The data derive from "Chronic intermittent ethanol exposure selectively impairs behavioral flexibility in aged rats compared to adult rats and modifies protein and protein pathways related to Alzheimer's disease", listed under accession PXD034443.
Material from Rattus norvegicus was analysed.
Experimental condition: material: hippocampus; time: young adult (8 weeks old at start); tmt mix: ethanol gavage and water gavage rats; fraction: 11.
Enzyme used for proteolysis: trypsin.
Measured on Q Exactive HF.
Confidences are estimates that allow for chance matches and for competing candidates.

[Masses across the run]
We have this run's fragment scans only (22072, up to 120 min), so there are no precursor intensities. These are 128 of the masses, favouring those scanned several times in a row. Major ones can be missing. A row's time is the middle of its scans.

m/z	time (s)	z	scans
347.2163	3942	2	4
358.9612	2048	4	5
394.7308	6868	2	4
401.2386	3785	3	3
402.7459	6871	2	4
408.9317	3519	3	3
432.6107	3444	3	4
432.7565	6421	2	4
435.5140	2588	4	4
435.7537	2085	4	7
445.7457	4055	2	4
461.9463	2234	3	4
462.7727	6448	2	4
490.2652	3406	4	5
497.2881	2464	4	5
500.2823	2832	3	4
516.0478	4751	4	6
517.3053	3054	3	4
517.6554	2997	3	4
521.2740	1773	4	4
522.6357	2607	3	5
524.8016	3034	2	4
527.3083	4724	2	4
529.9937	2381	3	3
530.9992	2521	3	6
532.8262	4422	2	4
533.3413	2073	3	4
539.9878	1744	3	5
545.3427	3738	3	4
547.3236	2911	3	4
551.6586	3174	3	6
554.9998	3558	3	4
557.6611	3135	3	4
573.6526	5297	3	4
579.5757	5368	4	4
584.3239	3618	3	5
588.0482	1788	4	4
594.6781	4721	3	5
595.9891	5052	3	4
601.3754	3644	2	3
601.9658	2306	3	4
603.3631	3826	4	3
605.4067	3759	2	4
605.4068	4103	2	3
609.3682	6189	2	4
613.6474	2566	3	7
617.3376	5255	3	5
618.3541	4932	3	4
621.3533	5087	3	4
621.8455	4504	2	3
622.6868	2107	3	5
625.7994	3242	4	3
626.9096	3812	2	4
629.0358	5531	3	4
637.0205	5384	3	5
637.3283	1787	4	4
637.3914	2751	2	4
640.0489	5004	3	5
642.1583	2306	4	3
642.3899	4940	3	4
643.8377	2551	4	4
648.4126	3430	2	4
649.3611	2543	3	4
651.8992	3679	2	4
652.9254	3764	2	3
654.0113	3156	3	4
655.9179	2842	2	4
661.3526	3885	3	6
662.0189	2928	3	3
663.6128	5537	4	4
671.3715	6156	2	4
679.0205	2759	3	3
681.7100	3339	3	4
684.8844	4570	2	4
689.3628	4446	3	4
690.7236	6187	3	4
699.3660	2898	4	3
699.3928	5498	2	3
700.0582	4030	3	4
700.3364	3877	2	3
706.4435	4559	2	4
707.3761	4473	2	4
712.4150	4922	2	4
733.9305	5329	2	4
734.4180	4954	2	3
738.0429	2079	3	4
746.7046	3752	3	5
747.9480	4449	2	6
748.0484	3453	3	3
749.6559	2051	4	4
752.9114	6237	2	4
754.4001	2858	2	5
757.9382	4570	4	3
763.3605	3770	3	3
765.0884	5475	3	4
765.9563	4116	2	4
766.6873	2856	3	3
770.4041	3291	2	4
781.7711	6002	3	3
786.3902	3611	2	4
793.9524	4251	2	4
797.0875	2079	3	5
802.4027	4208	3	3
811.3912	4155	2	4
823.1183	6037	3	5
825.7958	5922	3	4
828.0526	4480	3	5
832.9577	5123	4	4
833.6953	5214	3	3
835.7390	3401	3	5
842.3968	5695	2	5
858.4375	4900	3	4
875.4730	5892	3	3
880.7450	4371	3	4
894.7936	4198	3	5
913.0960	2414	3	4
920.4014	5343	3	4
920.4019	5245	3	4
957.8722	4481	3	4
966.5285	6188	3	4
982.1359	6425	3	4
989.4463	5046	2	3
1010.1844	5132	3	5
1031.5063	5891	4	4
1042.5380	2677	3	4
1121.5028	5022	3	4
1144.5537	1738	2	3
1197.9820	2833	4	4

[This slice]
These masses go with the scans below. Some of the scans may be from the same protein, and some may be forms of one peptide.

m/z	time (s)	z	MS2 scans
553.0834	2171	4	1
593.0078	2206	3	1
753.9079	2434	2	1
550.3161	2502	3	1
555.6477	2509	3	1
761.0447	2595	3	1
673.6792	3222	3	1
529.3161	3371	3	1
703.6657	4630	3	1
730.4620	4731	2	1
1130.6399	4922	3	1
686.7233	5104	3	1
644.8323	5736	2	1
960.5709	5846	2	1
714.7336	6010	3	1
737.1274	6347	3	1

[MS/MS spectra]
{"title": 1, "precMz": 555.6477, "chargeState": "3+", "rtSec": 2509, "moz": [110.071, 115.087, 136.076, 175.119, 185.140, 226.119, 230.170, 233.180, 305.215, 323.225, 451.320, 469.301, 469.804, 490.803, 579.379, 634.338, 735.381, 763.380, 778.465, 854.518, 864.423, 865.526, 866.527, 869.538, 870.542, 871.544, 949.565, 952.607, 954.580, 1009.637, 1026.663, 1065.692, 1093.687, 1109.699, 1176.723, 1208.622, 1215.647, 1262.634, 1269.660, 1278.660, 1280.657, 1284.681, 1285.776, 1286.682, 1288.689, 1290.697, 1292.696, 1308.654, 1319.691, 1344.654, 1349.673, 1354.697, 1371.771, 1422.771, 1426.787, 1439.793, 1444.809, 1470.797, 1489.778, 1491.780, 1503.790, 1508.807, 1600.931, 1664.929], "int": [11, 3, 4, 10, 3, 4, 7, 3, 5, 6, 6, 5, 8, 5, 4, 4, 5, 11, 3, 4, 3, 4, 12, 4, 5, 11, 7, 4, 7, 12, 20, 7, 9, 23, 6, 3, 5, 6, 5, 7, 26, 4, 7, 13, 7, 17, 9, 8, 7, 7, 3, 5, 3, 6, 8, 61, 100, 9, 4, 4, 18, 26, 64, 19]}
Explained peaks: y1 +R = 175.12 | b3^2 +[+304.2071]-K[+304.2071]EN = 490.80 | b4 +L = 1093.69 | y6-CH4SO = 735.38 | y7-CH4SO = 864.42 | b5-CH4SO = 1176.72 | a3 = 952.61 | a4 = 1065.69 | precursor = 1664.93 | imm. Y = 136.08 | tag ion = 305.22
Rank 1: [+304.2071]-K[+304.2071]ENLM[+15.9949]YSR 0.90
From: G protein-regulated inducer of neurite outgrowth 1 (Gprin1, A0A8I6AJM0)

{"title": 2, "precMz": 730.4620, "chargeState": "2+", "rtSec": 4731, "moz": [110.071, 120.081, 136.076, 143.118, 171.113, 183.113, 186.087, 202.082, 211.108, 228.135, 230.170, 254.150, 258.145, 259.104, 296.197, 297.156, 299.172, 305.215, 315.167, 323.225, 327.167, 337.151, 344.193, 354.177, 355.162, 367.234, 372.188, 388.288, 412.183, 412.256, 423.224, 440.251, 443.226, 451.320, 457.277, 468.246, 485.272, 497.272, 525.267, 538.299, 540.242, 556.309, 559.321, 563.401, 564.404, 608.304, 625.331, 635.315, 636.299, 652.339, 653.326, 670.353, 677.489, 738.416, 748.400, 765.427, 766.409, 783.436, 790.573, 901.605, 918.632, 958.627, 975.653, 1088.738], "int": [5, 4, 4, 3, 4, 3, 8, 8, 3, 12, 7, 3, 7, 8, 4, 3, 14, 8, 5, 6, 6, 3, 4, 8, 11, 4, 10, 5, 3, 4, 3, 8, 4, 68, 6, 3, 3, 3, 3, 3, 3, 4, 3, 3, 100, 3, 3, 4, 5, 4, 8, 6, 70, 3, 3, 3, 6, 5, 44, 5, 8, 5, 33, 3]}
Explained peaks: y1 +K[+304.2071] = 451.32 | y2 +L = 564.40 | y3 +I = 677.49 | y4 +L = 790.57 | y5 +Q = 918.63 | y6 +G = 975.65 | y7 +L = 1088.74 | b2 +LN = 228.14 | b3 +S = 315.17 | b4 +G = 372.19 | b5 +L = 485.27 | b7 +GQ = 670.35 | b8 +L = 783.44 | y5-NH3 = 901.61 | y6-NH3 = 958.63 | b2-NH3 = 211.11 | b3-H2O = 297.16 | b4-H2O = 354.18 | b4-NH3 = 355.16 | b5-NH3 = 468.25 | b6-NH3 = 525.27 | b7-H2O = 652.34 | b7-NH3 = 653.33 | b8-H2O = 765.43 | b8-NH3 = 766.41 | a4 = 344.19 | a5 = 457.28 | int GL-CO = 143.12 | int GL = 171.11 | int GQ = 186.09 | int NS = 202.08 | int SGL = 258.15 | int NSG = 259.10 | int LGQ = 299.17 | int LGQL = 412.26 | tag ion = 305.22
Rank 1: LNSGLGQLILK[+304.2071] 0.99
From: Actin-binding LIM protein 1 (Ablim1, A0A8I5Y6A1)

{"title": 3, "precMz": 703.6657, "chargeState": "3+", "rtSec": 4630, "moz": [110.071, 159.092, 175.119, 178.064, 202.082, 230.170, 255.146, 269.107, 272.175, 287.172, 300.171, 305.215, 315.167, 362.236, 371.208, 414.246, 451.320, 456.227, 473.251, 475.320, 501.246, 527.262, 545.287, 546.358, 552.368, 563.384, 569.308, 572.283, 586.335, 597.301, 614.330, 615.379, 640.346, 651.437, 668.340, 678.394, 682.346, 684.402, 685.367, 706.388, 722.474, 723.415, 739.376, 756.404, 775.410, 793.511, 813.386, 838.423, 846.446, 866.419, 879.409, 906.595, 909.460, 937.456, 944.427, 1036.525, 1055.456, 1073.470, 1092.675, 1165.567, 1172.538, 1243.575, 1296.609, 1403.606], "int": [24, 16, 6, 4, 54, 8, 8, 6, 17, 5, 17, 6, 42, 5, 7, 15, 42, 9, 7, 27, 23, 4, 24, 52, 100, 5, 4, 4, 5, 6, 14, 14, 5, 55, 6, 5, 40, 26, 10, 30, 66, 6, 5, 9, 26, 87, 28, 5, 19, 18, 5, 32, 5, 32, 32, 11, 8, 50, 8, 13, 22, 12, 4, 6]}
Explained peaks: y1 +R = 175.12 | y2 +P = 272.18 | y4 +AA = 414.25 | y5 +M = 545.29 | y6 +H = 682.35 | y7 +M = 813.39 | y8 +M = 944.43 | y9 +E = 1073.47 | y10 +V = 1172.54 | y11 +A = 1243.58 | y12 +C[+57.0215] = 1403.61 | b1 +[+304.2071]-G = 362.24 | b2 +L = 475.32 | b3 +A = 546.36 | b4 +C[+57.0215] = 706.39 | b5 +C[+57.0215] = 866.42 | b6 +A = 937.46 | b7 +V = 1036.53 | b8 +E = 1165.57 | b9 +M = 1296.61 | y2-NH3 = 255.15 | y9-H2O = 1055.46 | a4 = 678.39 | a5 = 838.42 | a6 = 909.46 | imm. H = 110.07 | tag ion = 305.22
Rank 1: [+304.2071]-GLAC[+57.0215]C[+57.0215]AVEMMHMAAPR 0.99
From: NADH dehydrogenase [ubiquinone] iron-sulfur protein 7, mitochondrial (Ndufs7, F7ELE5)

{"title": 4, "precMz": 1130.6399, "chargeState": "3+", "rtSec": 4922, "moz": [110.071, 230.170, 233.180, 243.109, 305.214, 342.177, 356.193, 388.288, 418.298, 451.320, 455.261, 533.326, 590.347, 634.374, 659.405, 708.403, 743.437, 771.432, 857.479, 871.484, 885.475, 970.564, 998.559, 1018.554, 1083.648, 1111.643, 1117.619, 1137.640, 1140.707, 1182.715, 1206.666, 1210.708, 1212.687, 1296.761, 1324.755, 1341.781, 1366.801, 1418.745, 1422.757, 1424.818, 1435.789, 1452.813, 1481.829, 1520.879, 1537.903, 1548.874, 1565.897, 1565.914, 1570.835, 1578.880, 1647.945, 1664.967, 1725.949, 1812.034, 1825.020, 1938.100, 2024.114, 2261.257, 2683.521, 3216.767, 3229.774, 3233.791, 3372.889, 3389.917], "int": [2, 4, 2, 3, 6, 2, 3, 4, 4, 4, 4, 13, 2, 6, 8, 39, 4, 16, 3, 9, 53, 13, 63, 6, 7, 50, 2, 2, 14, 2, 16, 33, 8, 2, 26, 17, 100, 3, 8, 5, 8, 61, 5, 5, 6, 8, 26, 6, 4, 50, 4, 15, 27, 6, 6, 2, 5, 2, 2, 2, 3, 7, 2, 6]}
Explained peaks: y1 +K[+304.2071] = 451.32 | y3 +PC[+57.0215] = 708.40 | y4 +K[+304.2071] = 1140.71 | y6 +PE = 1366.80 | y7 +D = 1481.83 | y8 +P = 1578.88 | y9 +F = 1725.95 | y10 +V = 1825.02 | y11 +L = 1938.10 | b1 +[+304.2071]-I = 418.30 | b2 +D = 533.33 | b3 +T = 634.37 | b4 +H = 771.43 | b5 +N = 885.48 | b6 +I = 998.56 | b7 +I = 1111.64 | b8 +V = 1210.71 | b9 +N = 1324.76 | b10 +Q = 1452.81 | b11 +L = 1565.90 | b12 +V = 1664.97 | b13 +F = 1812.03 | b15 +PD = 2024.11 | y14-H2O = 2261.26 | b10-NH3 = 1435.79 | b11-NH3 = 1548.87 | b12-NH3 = 1647.95 | a4 = 743.44 | a5 = 857.48 | a6 = 970.56 | a7 = 1083.65 | a8 = 1182.72 | a9 = 1296.76 | a10 = 1424.82 | a11 = 1537.90 | precursor = 3389.92 | int NQ = 243.11 | int VNQ = 342.18 | int NQL = 356.19 | int IVNQ = 455.26 | int PEK[+304.2071] = 659.41 | int PDPEK[+304.2071] = 871.48 | imm. H = 110.07 | tag ion = 305.21
Rank 1: [+304.2071]-IDTHNIIVNQLVFPDPEK[+304.2071]PC[+57.0215]K[+304.2071] 0.99
From: ATPase Get3 (Get3, G3V9T7)

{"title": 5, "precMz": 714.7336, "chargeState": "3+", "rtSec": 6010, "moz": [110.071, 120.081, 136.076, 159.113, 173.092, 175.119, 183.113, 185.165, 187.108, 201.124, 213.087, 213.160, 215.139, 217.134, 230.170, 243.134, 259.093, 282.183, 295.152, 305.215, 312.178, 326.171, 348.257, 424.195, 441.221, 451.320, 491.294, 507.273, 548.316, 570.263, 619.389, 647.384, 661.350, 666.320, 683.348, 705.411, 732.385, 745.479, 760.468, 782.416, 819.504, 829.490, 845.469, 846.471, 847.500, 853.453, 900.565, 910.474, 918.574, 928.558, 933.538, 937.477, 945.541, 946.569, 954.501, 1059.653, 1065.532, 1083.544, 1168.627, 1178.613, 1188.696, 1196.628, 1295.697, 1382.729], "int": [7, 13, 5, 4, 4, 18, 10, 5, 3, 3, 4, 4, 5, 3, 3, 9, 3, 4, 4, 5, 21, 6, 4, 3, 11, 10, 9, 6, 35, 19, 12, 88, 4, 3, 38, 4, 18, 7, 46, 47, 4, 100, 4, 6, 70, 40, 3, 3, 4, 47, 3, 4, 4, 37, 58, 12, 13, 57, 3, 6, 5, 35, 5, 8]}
Explained peaks: y1 +R = 175.12 | y2 +H = 312.18 | y3 +E = 441.22 | y4 +E = 570.26 | y5 +L = 683.35 | y6 +V = 782.42 | y7 +A = 853.45 | y8 +T = 954.50 | y9 +E = 1083.54 | y10 +L = 1196.63 | y11 +V = 1295.70 | y12 +S = 1382.73 | b1 +[+304.2071]-W = 491.29 | b2 +G = 548.32 | b3 +V = 647.38 | b4 +L = 760.47 | b5 +S = 847.50 | b6 +V = 946.57 | b7 +L = 1059.65 | b8 +E = 1188.70 | y2-NH3 = 295.15 | y3-NH3 = 424.20 | y5-NH3 = 666.32 | y8-NH3 = 937.48 | y9-H2O = 1065.53 | y10-H2O = 1178.61 | b5-H2O = 829.49 | b6-H2O = 928.56 | a3 = 619.39 | a5 = 819.50 | a6 = 918.57 | int SV-CO = 159.11 | int TA = 173.09 | int LS-H2O = 183.11 | int VL-CO = 185.17 | int SV = 187.11 | int LS = 201.12 | int VL = 213.16 | int LE-CO = 215.14 | int LE = 243.13 | int EE = 259.09 | imm. H = 110.07 | tag ion = 305.22
Rank 1: [+304.2071]-WGVLSVLETAVLEEHR 0.99
From: exo-alpha-sialidase (Neu4, A0ABK0LTJ9)

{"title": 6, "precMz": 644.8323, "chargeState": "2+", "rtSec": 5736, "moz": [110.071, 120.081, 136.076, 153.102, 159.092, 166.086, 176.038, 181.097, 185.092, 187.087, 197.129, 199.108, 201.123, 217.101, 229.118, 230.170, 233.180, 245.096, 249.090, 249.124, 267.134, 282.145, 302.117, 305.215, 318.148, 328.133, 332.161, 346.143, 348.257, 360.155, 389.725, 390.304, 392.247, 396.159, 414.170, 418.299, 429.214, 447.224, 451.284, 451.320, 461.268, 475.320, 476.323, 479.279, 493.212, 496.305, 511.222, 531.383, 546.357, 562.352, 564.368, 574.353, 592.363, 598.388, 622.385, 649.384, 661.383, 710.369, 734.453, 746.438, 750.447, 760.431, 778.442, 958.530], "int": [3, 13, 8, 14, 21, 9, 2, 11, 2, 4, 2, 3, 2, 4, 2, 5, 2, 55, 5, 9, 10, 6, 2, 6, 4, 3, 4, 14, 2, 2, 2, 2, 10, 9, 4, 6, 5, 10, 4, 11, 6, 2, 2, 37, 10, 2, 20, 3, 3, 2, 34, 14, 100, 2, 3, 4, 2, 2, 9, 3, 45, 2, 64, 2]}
Explained peaks: y1 +F = 166.09 | y2 +T = 267.13 | y3 +M[+15.9949] = 414.17 | y4 +P = 511.22 | b1 +[+304.2071]-S = 392.25 | b2 +S = 479.28 | b3 +L = 592.36 | b4 +W = 778.44 | y2-H2O = 249.12 | y3-H2O = 396.16 | y4-CH4SO = 447.22 | y4-H2O = 493.21 | b2-H2O = 461.27 | b3-H2O = 574.35 | b4-H2O = 760.43 | b6-CH4SO = 958.53 | a2 = 451.28 | a3 = 564.37 | a4 = 750.45 | int SL = 201.12 | int PM[+15.9949]-CO = 217.10 | int PM[+15.9949] = 245.10 | int M[+15.9949]T = 249.09 | int PM[+15.9949]T-H2O = 328.13 | int PM[+15.9949]T = 346.14 | imm. F = 120.08 | imm. W = 159.09 | tag ion = 305.22
Rank 1: [+304.2071]-SSLWPM[+15.9949]TF 0.99
From: NADH dehydrogenase [ubiquinone] iron-sulfur protein 7, mitochondrial (Ndufs7, F7ELE5)

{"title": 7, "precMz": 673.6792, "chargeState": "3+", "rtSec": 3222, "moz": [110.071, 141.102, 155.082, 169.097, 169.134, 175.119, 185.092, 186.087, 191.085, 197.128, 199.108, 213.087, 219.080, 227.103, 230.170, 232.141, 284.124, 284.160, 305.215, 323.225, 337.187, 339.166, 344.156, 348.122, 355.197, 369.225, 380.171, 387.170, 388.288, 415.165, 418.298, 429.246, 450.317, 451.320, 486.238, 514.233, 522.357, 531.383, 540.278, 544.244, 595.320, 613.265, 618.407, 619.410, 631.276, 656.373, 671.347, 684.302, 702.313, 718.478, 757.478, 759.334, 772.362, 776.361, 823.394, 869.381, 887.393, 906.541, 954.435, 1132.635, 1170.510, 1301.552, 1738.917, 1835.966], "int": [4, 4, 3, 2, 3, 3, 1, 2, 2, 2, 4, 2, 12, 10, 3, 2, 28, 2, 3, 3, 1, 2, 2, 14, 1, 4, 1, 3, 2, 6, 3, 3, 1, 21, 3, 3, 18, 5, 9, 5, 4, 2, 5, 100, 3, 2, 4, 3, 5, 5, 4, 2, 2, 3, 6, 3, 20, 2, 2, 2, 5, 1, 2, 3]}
Explained peaks: y1 +K[+304.2071] = 451.32 | y2 +A = 522.36 | y3 +P = 619.41 | y4 +V = 718.48 | y6 +GM = 906.54 | y8 +PE = 1132.64 | b2 +M[+15.9949]A = 219.08 | b3 +E = 348.12 | b5 +PV = 544.24 | b6 +S = 631.28 | b7 +A = 702.31 | b8 +G = 759.33 | b9 +Q = 887.39 | b12 +PEG = 1170.51 | b13 +M = 1301.55 | b2-CH4SO = 155.08 | b3-CH4SO = 284.12 | b6-H2O = 613.27 | b7-H2O = 684.30 | b9-CH4SO = 823.39 | b9-H2O = 869.38 | a2 = 191.09 | int PA-CO = 141.10 | int PA = 169.10 | int PV-CO = 169.13 | int GQ = 186.09 | int PV = 197.13 | int EP-CO = 199.11 | int EP = 227.10 | int PVS = 284.16 | int SAGQ = 344.16 | int PVSA = 355.20 | int PEGM = 415.17 | int PEGMV = 514.23 | int PVSAGQ = 540.28 | tag ion = 305.22
Rank 1: M[+15.9949]AEPVSAGQPEGMVPAK[+304.2071] 0.99
From: G protein-regulated inducer of neurite outgrowth 1 (Gprin1, A0A8I6AJM0)

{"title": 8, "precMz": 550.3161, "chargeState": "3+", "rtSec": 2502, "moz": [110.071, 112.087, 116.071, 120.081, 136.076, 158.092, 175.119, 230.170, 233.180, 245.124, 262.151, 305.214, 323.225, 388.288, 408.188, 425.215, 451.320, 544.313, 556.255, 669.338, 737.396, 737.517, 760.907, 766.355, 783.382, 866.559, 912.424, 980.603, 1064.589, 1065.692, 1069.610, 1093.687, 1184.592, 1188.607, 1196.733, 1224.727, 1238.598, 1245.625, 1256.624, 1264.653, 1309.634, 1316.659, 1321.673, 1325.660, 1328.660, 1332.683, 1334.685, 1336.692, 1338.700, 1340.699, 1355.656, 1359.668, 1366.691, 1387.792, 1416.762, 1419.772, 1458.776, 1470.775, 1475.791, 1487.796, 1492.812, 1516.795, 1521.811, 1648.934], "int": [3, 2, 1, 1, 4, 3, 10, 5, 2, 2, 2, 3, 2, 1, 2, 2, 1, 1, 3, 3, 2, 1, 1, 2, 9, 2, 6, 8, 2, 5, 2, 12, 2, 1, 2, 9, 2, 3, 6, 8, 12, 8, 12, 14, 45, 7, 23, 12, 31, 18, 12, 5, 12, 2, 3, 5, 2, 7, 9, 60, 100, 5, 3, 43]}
Explained peaks: y1 +R = 175.12 | y2 +S = 262.15 | y3 +Y = 425.22 | y4 +M = 556.26 | y5 +L = 669.34 | y6 +N = 783.38 | y7 +E = 912.42 | b1 +[+304.2071]-K[+304.2071] = 737.52 | b2 +E = 866.56 | b3 +N = 980.60 | b4 +L = 1093.69 | b5 +M = 1224.73 | b6 +Y = 1387.79 | y1-NH3 = 158.09 | y2-NH3 = 245.12 | y3-NH3 = 408.19 | y6-NH3 = 766.36 | a4 = 1065.69 | a5 = 1196.73 | precursor-H2O^3 = 544.31 | precursor = 1648.93 | imm. R-NH3 = 112.09 | imm. Y = 136.08 | tag ion = 305.21
Rank 1: [+304.2071]-K[+304.2071]ENLMYSR 0.90
From: G protein-regulated inducer of neurite outgrowth 1 (Gprin1, A0A8I6AJM0)

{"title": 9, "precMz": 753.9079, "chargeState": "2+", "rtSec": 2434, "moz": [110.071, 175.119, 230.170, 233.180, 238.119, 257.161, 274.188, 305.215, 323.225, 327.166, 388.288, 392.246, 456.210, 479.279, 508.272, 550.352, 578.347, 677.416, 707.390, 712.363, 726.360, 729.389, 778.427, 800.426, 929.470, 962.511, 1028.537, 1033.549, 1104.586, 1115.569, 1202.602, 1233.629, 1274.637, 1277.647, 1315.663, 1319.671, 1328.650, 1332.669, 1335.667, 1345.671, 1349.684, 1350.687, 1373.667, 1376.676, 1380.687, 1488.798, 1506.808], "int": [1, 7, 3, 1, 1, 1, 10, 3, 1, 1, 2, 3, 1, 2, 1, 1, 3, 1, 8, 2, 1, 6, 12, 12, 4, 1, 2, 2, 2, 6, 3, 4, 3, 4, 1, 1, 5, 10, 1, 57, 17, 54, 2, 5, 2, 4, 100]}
Explained peaks: y1 +R = 175.12 | y2 +V = 274.19 | y7 = 729.39 | y8 +A = 800.43 | y9 +E = 929.47 | y10 +V = 1028.54 | y11 +S = 1115.57 | b1 +[+304.2071]-S = 392.25 | b2 +S = 479.28 | b3 +V = 578.35 | b4 +E = 707.39 | b5 +A = 778.43 | b7 +PS = 962.51 | b8 +A = 1033.55 | b9 +A = 1104.59 | b10 +E = 1233.63 | y2-NH3 = 257.16 | y7-NH3 = 712.36 | a3 = 550.35 | precursor = 1506.81 | int APSA = 327.17 | int PSAAE = 456.21 | tag ion = 305.22
Rank 1: [+304.2071]-SSVEAPSAAEVR 0.99
From: G protein-regulated inducer of neurite outgrowth 1 (Gprin1, A0A8I6AJM0)

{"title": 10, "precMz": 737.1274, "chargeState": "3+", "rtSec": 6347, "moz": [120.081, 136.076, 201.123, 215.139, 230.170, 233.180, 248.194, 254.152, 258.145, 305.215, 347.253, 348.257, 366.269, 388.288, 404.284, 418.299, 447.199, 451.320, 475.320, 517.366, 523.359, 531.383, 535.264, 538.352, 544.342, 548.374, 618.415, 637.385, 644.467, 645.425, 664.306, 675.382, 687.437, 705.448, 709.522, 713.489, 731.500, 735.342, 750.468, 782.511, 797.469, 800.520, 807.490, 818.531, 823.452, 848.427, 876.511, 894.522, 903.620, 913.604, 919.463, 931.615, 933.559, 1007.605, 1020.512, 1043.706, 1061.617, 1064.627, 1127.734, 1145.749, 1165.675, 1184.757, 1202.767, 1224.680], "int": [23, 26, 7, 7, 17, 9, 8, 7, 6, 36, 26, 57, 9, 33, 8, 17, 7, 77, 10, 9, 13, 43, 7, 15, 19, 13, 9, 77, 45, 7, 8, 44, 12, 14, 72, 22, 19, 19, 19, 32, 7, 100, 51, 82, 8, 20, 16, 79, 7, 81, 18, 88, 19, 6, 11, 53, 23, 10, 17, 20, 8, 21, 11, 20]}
Explained peaks: y1 +K[+304.2071] = 451.32 | y3 +DA = 637.39 | y4 +L = 750.47 | y5 +G = 807.49 | y6 +S = 894.52 | y7 +L = 1007.61 | y8 +G = 1064.63 | y9 +T = 1165.68 | b1 +[+304.2071]-L = 418.30 | b2 +I = 531.38 | b3 +I = 644.47 | b4 +S = 731.50 | b5 +S = 818.53 | b6 +L = 931.62 | b8 +IT = 1145.75 | b9 +G = 1202.77 | y6-H2O = 876.51 | b4-H2O = 713.49 | b5-H2O = 800.52 | b6-H2O = 913.60 | b8-H2O = 1127.73 | b9-H2O = 1184.76 | a6 = 903.62 | int IS = 201.12 | int IT = 215.14 | int GLS = 258.15 | tag ion = 305.22
Rank 1: [+304.2071]-LIISSLITGLSGLDAK[+304.2071] 0.99
From: Excitatory amino acid transporter 2 (Slc1a2, P31596)

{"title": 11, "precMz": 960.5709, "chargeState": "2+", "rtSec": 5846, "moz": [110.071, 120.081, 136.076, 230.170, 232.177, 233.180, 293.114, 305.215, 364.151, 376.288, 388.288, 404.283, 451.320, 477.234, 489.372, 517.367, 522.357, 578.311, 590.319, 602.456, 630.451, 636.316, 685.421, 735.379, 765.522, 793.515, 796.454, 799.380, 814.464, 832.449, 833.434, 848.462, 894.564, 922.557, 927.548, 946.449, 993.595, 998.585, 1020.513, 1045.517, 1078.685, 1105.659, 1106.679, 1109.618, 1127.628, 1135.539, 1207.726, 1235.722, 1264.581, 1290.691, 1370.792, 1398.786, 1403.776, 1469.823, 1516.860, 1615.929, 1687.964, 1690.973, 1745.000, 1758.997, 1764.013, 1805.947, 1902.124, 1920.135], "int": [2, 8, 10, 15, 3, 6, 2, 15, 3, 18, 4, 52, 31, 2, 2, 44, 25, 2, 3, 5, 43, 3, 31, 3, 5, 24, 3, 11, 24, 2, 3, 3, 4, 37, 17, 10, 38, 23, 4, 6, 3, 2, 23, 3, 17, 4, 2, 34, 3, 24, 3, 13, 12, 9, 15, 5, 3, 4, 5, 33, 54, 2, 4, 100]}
Explained peaks: y1 +K[+304.2071] = 451.32 | y2 +A = 522.36 | y3 +Y = 685.42 | y4 +E = 814.46 | y5 +L = 927.55 | y6 +A = 998.59 | y7 +E = 1127.63 | y8 +Y = 1290.69 | y9 +L = 1403.78 | y10 +L = 1516.86 | b1 +[+304.2071]-V = 404.28 | b2 +L = 517.37 | b3 +L = 630.45 | b4 +Y = 793.52 | b5 +E = 922.56 | b6 +A = 993.60 | b7 +L = 1106.68 | b8 +E = 1235.72 | b9 +Y = 1398.79 | b10 +A = 1469.82 | y4-H2O = 796.45 | y7-H2O = 1109.62 | a1 = 376.29 | a2 = 489.37 | a3 = 602.46 | a4 = 765.52 | a5 = 894.56 | a7 = 1078.69 | a8 = 1207.73 | a9 = 1370.79 | precursor = 1920.14 | int YE = 293.11 | int YEA = 364.15 | int LYEA = 477.23 | imm. Y = 136.08 | tag ion = 305.22
Rank 1: [+304.2071]-VLLYEALEYAK[+304.2071] 0.99
From: Regulator of microtubule dynamics protein 1 (Rmdn1, Q4G069)
Likely interfering peptide: [+304.2071]-DDTYFVYDEYEDGDLSSWISR (3+), giving b3 = 636.32 | y6 = 735.38 | b4 = 799.38 | y7 = 848.46 | b5 = 946.45 | y9 = 1020.51 | b6 = 1045.52 | y10 = 1135.54 | y11 = 1264.58

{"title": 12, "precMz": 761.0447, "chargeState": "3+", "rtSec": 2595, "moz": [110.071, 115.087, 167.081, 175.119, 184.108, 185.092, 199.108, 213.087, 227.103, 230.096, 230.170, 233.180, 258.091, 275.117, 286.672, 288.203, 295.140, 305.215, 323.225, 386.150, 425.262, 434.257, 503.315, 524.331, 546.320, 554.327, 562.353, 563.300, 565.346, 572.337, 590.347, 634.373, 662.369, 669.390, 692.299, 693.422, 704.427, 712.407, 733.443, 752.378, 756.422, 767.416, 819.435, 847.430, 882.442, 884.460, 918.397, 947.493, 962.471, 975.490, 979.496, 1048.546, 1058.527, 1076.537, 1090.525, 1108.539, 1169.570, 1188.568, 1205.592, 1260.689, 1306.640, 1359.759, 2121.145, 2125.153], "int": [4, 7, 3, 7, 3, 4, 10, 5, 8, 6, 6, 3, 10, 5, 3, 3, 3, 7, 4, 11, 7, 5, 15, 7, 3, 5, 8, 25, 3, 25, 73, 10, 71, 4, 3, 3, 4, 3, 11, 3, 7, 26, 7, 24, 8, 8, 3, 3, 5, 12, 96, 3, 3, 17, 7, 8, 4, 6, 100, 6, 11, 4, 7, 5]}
Explained peaks: y1 +R = 175.12 | y2 +I = 288.20 | y3 +H = 425.26 | y4 +V = 524.33 | y6 +NE = 767.42 | y7 +D = 882.44 | y8 +P = 979.50 | y9 +E = 1108.54 | y10 +P = 1205.59 | y11 +T = 1306.64 | b2 +[+304.2071]-PT = 503.32 | b3 +S = 590.35 | b5 +PC[+57.0215] = 847.43 | b6 +Q = 975.49 | b7 +T = 1076.54 | y8-NH3 = 962.47 | y9-H2O = 1090.53 | y10-NH3 = 1188.57 | b3-H2O = 572.34 | b4-H2O = 669.39 | b7-H2O = 1058.53 | a3 = 562.35 | a5 = 819.44 | a6 = 947.49 | a7 = 1048.55 | int SP-H2O = 167.08 | int SP = 185.09 | int TP = 199.11 | int PD = 213.09 | int PE = 227.10 | int PC[+57.0215]-CO = 230.10 | int PC[+57.0215] = 258.09 | int PC[+57.0215]Q = 386.15 | int PDNEVH = 692.30 | imm. H = 110.07 | tag ion = 305.22
Rank 1: [+304.2071]-PTSPC[+57.0215]QTPEPDNEVHIR 0.99
From: Ubiquitin carboxyl-terminal hydrolase (Usp20, A6JU13)

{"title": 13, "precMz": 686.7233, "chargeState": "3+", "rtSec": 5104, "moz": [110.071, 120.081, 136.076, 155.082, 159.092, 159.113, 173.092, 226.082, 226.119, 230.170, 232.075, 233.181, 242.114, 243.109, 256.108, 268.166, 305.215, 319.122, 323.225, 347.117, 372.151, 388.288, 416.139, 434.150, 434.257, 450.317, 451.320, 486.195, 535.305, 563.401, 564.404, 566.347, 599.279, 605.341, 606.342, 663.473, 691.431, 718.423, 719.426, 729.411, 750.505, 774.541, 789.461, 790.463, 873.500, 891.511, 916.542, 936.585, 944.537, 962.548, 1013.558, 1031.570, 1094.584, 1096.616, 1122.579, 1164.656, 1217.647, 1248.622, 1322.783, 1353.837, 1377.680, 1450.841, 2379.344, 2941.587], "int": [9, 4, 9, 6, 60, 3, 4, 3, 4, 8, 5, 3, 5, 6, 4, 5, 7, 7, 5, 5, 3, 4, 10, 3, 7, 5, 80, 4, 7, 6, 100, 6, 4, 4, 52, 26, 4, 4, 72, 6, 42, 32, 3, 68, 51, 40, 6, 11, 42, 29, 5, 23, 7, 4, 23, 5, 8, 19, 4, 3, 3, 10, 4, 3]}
Explained peaks: y1 +K[+304.2071] = 451.32 | y2 +L = 564.40 | y3 +V = 663.47 | y4 +S = 750.51 | y5 +W = 936.59 | y6 +C[+57.0215] = 1096.62 | b1 +[+304.2071]-E = 434.26 | b2 +T = 535.31 | b3 +A = 606.34 | b4 +L = 719.43 | b5 +A = 790.46 | b6 +T = 891.51 | b7 +A = 962.55 | b8 +C[+57.0215] = 1122.58 | b6-H2O = 873.50 | b7-H2O = 944.54 | b10-H2O = 1377.68 | a4 = 691.43 | a8 = 1094.58 | int TA-H2O = 155.08 | int TA = 173.09 | int AC[+57.0215] = 232.08 | int C[+57.0215]W-CO = 319.12 | int C[+57.0215]W = 347.12 | int C[+57.0215]WS-H2O = 416.14 | int C[+57.0215]WS = 434.15 | imm. W = 159.09 | tag ion = 305.22
Rank 1: [+304.2071]-ETALATAC[+57.0215]WSVLK[+304.2071] 0.99
From: Mitoguardin 2 (Miga2, A6JTY1)

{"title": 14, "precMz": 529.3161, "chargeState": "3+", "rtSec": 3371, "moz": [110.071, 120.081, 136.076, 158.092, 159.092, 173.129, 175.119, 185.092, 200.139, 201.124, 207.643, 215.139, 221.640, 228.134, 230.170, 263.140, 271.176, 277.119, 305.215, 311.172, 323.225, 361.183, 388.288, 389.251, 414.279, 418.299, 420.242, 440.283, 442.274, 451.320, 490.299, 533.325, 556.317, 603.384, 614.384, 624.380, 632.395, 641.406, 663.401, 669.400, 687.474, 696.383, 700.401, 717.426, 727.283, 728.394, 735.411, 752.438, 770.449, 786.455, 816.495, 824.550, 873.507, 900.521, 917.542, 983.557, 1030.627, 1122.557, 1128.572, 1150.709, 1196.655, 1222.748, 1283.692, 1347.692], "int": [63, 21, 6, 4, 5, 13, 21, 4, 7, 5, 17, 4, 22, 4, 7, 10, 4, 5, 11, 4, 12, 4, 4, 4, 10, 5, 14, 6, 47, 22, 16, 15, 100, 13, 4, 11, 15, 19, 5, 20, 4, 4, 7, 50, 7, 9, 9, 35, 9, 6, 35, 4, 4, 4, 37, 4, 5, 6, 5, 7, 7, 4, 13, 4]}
Explained peaks: y1 +R = 175.12 | y3 +TL = 389.25 | y4 +T = 490.30 | y5 +L = 603.38 | y6 +N = 717.43 | y7 +V = 816.50 | y8 +T = 917.54 | y9 +L = 1030.63 | b1 +[+304.2071]-H = 442.27 | b1^2 = 221.64 | b2 +N = 556.32 | b3 +L = 669.40 | b4 +T = 770.45 | b6 +VN = 983.56 | y1-NH3 = 158.09 | y2-NH3 = 271.18 | y6-NH3 = 700.40 | y8-NH3 = 900.52 | b4-H2O = 752.44 | a1 = 414.28 | a3 = 641.41 | int TV-CO = 173.13 | int NL-CO = 200.14 | int TV = 201.12 | int LT = 215.14 | int NL = 228.13 | imm. H = 110.07 | tag ion = 305.22
Rank 1: [+304.2071]-HNLTVNLTTLR 0.99
From: Ubiquitin carboxyl-terminal hydrolase (Usp20, A6JU13)

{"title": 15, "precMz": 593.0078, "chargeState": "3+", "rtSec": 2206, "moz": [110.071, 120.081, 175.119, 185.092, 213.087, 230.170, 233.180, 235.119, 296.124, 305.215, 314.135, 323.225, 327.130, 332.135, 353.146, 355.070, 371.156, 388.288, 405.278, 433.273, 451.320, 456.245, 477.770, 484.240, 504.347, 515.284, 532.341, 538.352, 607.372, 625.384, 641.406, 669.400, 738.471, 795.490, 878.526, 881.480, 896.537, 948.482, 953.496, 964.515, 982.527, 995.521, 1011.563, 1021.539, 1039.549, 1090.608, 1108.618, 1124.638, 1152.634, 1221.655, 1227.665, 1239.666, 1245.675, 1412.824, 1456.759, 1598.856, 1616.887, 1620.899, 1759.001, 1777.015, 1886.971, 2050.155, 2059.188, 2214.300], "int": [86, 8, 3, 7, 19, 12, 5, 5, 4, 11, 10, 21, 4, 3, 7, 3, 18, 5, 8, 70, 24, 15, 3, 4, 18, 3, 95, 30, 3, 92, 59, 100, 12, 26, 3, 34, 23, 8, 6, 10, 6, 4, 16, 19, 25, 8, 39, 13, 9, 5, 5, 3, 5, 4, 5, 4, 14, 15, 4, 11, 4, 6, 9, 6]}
Explained peaks: y1 +K[+304.2071] = 451.32 | y2 +S = 538.35 | y3 +S = 625.38 | y4 +I = 738.47 | y5 +G = 795.49 | y6 +T = 896.54 | y7 +D = 1011.56 | y8 +P = 1108.62 | y9 +H = 1245.68 | b1 +[+304.2071]-Q = 433.27 | b2 +V = 532.34 | b3 +H = 669.40 | b5 +PD = 881.48 | b6 +T = 982.53 | b7 +G = 1039.55 | b8 +I = 1152.63 | b9 +S = 1239.67 | y3-H2O = 607.37 | y6-H2O = 878.53 | y8-H2O = 1090.61 | y9-H2O = 1227.67 | b6-H2O = 964.52 | b7-H2O = 1021.54 | b9-H2O = 1221.66 | a1 = 405.28 | a2 = 504.35 | a3 = 641.41 | a8 = 1124.64 | precursor = 1777.02 | int PD-CO = 185.09 | int PD = 213.09 | int HP = 235.12 | int PDT-H2O = 296.12 | int PDT = 314.14 | int PDTG = 371.16 | int PDTGI = 484.24 | imm. H = 110.07 | tag ion = 305.22
Rank 1: [+304.2071]-QVHPDTGISSK[+304.2071] 0.99
From: Histone H2B type 1 (Q00715) (or a close relative)

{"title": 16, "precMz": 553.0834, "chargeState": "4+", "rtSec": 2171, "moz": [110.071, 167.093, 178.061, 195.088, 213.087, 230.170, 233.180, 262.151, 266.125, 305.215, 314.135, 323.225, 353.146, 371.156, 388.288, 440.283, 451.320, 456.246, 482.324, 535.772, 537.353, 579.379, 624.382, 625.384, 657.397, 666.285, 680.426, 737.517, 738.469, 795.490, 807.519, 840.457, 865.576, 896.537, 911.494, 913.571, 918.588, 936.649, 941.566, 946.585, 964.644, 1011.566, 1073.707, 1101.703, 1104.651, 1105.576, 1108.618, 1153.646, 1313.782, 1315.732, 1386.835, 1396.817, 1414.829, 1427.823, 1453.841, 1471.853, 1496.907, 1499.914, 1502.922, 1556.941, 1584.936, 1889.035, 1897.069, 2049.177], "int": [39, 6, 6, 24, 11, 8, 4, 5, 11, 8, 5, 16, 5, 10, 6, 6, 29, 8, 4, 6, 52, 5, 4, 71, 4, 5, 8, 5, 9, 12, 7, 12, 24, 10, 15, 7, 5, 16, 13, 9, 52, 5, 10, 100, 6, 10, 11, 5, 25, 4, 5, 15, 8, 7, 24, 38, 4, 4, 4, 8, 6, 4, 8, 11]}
Compared with scan 15, the neutral mass is about 432.30 Da heavier. The peaks in common include scan 15's y1, y3, y4, y5, y6, y7 and y8. Moved by the same mass: that scan's b1 to 865.58 (b2 here), b2 to 964.64 (b3 here), b3 to 1101.70 (b4 here), b5 to 1313.78 (b6 here), b6 to 1414.83 (b7 here).
Explained peaks: y1 +K[+304.2071] = 451.32 | y3 +SS = 625.38 | y4 +I = 738.47 | y5 +G = 795.49 | y6 +T = 896.54 | y7 +D = 1011.57 | y8 +P = 1108.62 | b1 +[+304.2071]-K[+304.2071] = 737.52 | b2 +Q = 865.58 | b3 +V = 964.64 | b4 +H = 1101.70 | b6 +PD = 1313.78 | b6^2 = 657.40 | b7 +T = 1414.83 | b8 +G = 1471.85 | b9 +I = 1584.94 | b7-H2O = 1396.82 | b8-H2O = 1453.84 | a3 = 936.65 | a4 = 1073.71 | a7 = 1386.84 | a9 = 1556.94 | int PD = 213.09 | int PDT = 314.14 | int PDTG = 371.16 | imm. H = 110.07 | tag ion = 305.22
Rank 1: [+304.2071]-K[+304.2071]QVHPDTGISSK[+304.2071] 0.99
From: Histone H2B type 1 (Q00715) (or a close relative)

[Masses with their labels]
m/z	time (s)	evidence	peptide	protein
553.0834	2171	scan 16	[+304.2071]-K[+304.2071]QVHPDTGISSK[+304.2071]	Histone H2B type 1 (Q00715) (or a close relative)
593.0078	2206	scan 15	[+304.2071]-QVHPDTGISSK[+304.2071]	Histone H2B type 1 (Q00715) (or a close relative)
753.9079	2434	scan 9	[+304.2071]-SSVEAPSAAEVR	Gprin1
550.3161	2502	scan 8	[+304.2071]-K[+304.2071]ENLMYSR	Gprin1
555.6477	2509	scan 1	[+304.2071]-K[+304.2071]ENLM[+15.9949]YSR	Gprin1
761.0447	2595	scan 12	[+304.2071]-PTSPC[+57.0215]QTPEPDNEVHIR	Usp20
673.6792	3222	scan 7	M[+15.9949]AEPVSAGQPEGMVPAK[+304.2071]	Gprin1
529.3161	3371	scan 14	[+304.2071]-HNLTVNLTTLR	Usp20
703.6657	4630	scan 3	[+304.2071]-GLAC[+57.0215]C[+57.0215]AVEMMHMAAPR	Ndufs7
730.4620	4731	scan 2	LNSGLGQLILK[+304.2071]	Ablim1
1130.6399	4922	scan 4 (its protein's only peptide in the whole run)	[+304.2071]-IDTHNIIVNQLVFPDPEK[+304.2071]PC[+57.0215]K[+304.2071]	Get3 (rests on one peptide)
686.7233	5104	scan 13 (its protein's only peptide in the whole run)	[+304.2071]-ETALATAC[+57.0215]WSVLK[+304.2071]	Miga2 (rests on one peptide)
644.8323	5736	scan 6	[+304.2071]-SSLWPM[+15.9949]TF	Ndufs7
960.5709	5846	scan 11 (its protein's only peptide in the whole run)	[+304.2071]-VLLYEALEYAK[+304.2071]	Rmdn1 (rests on one peptide)
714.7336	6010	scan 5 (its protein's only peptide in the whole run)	[+304.2071]-WGVLSVLETAVLEEHR	Neu4 (rests on one peptide)
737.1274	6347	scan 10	[+304.2071]-LIISSLITGLSGLDAK[+304.2071]	Slc1a2

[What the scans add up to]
- Scans 1, 7, 8 and 9: 3 peptides of G protein-regulated inducer of neurite outgrowth 1 (Gprin1, A0A8I6AJM0). These scans cover residues 81-92, 200-207 and 312-328 of its 914 residues.
- Scans 3 and 6: 2 peptides of NADH dehydrogenase [ubiquinone] iron-sulfur protein 7, mitochondrial (Ndufs7, F7ELE5). These scans cover residues 135-158 of its 271 residues.
- Scans 12 and 14: 2 peptides of Ubiquitin carboxyl-terminal hydrolase (Usp20, A6JU13). These scans cover residues 70-80 and 372-388 of its 915 residues.
- Scans 15 and 16: 2 peptides of Histone H2B type 1 (Q00715). These scans cover residues 47-58 of its 125 residues. Each could also come from a close relative.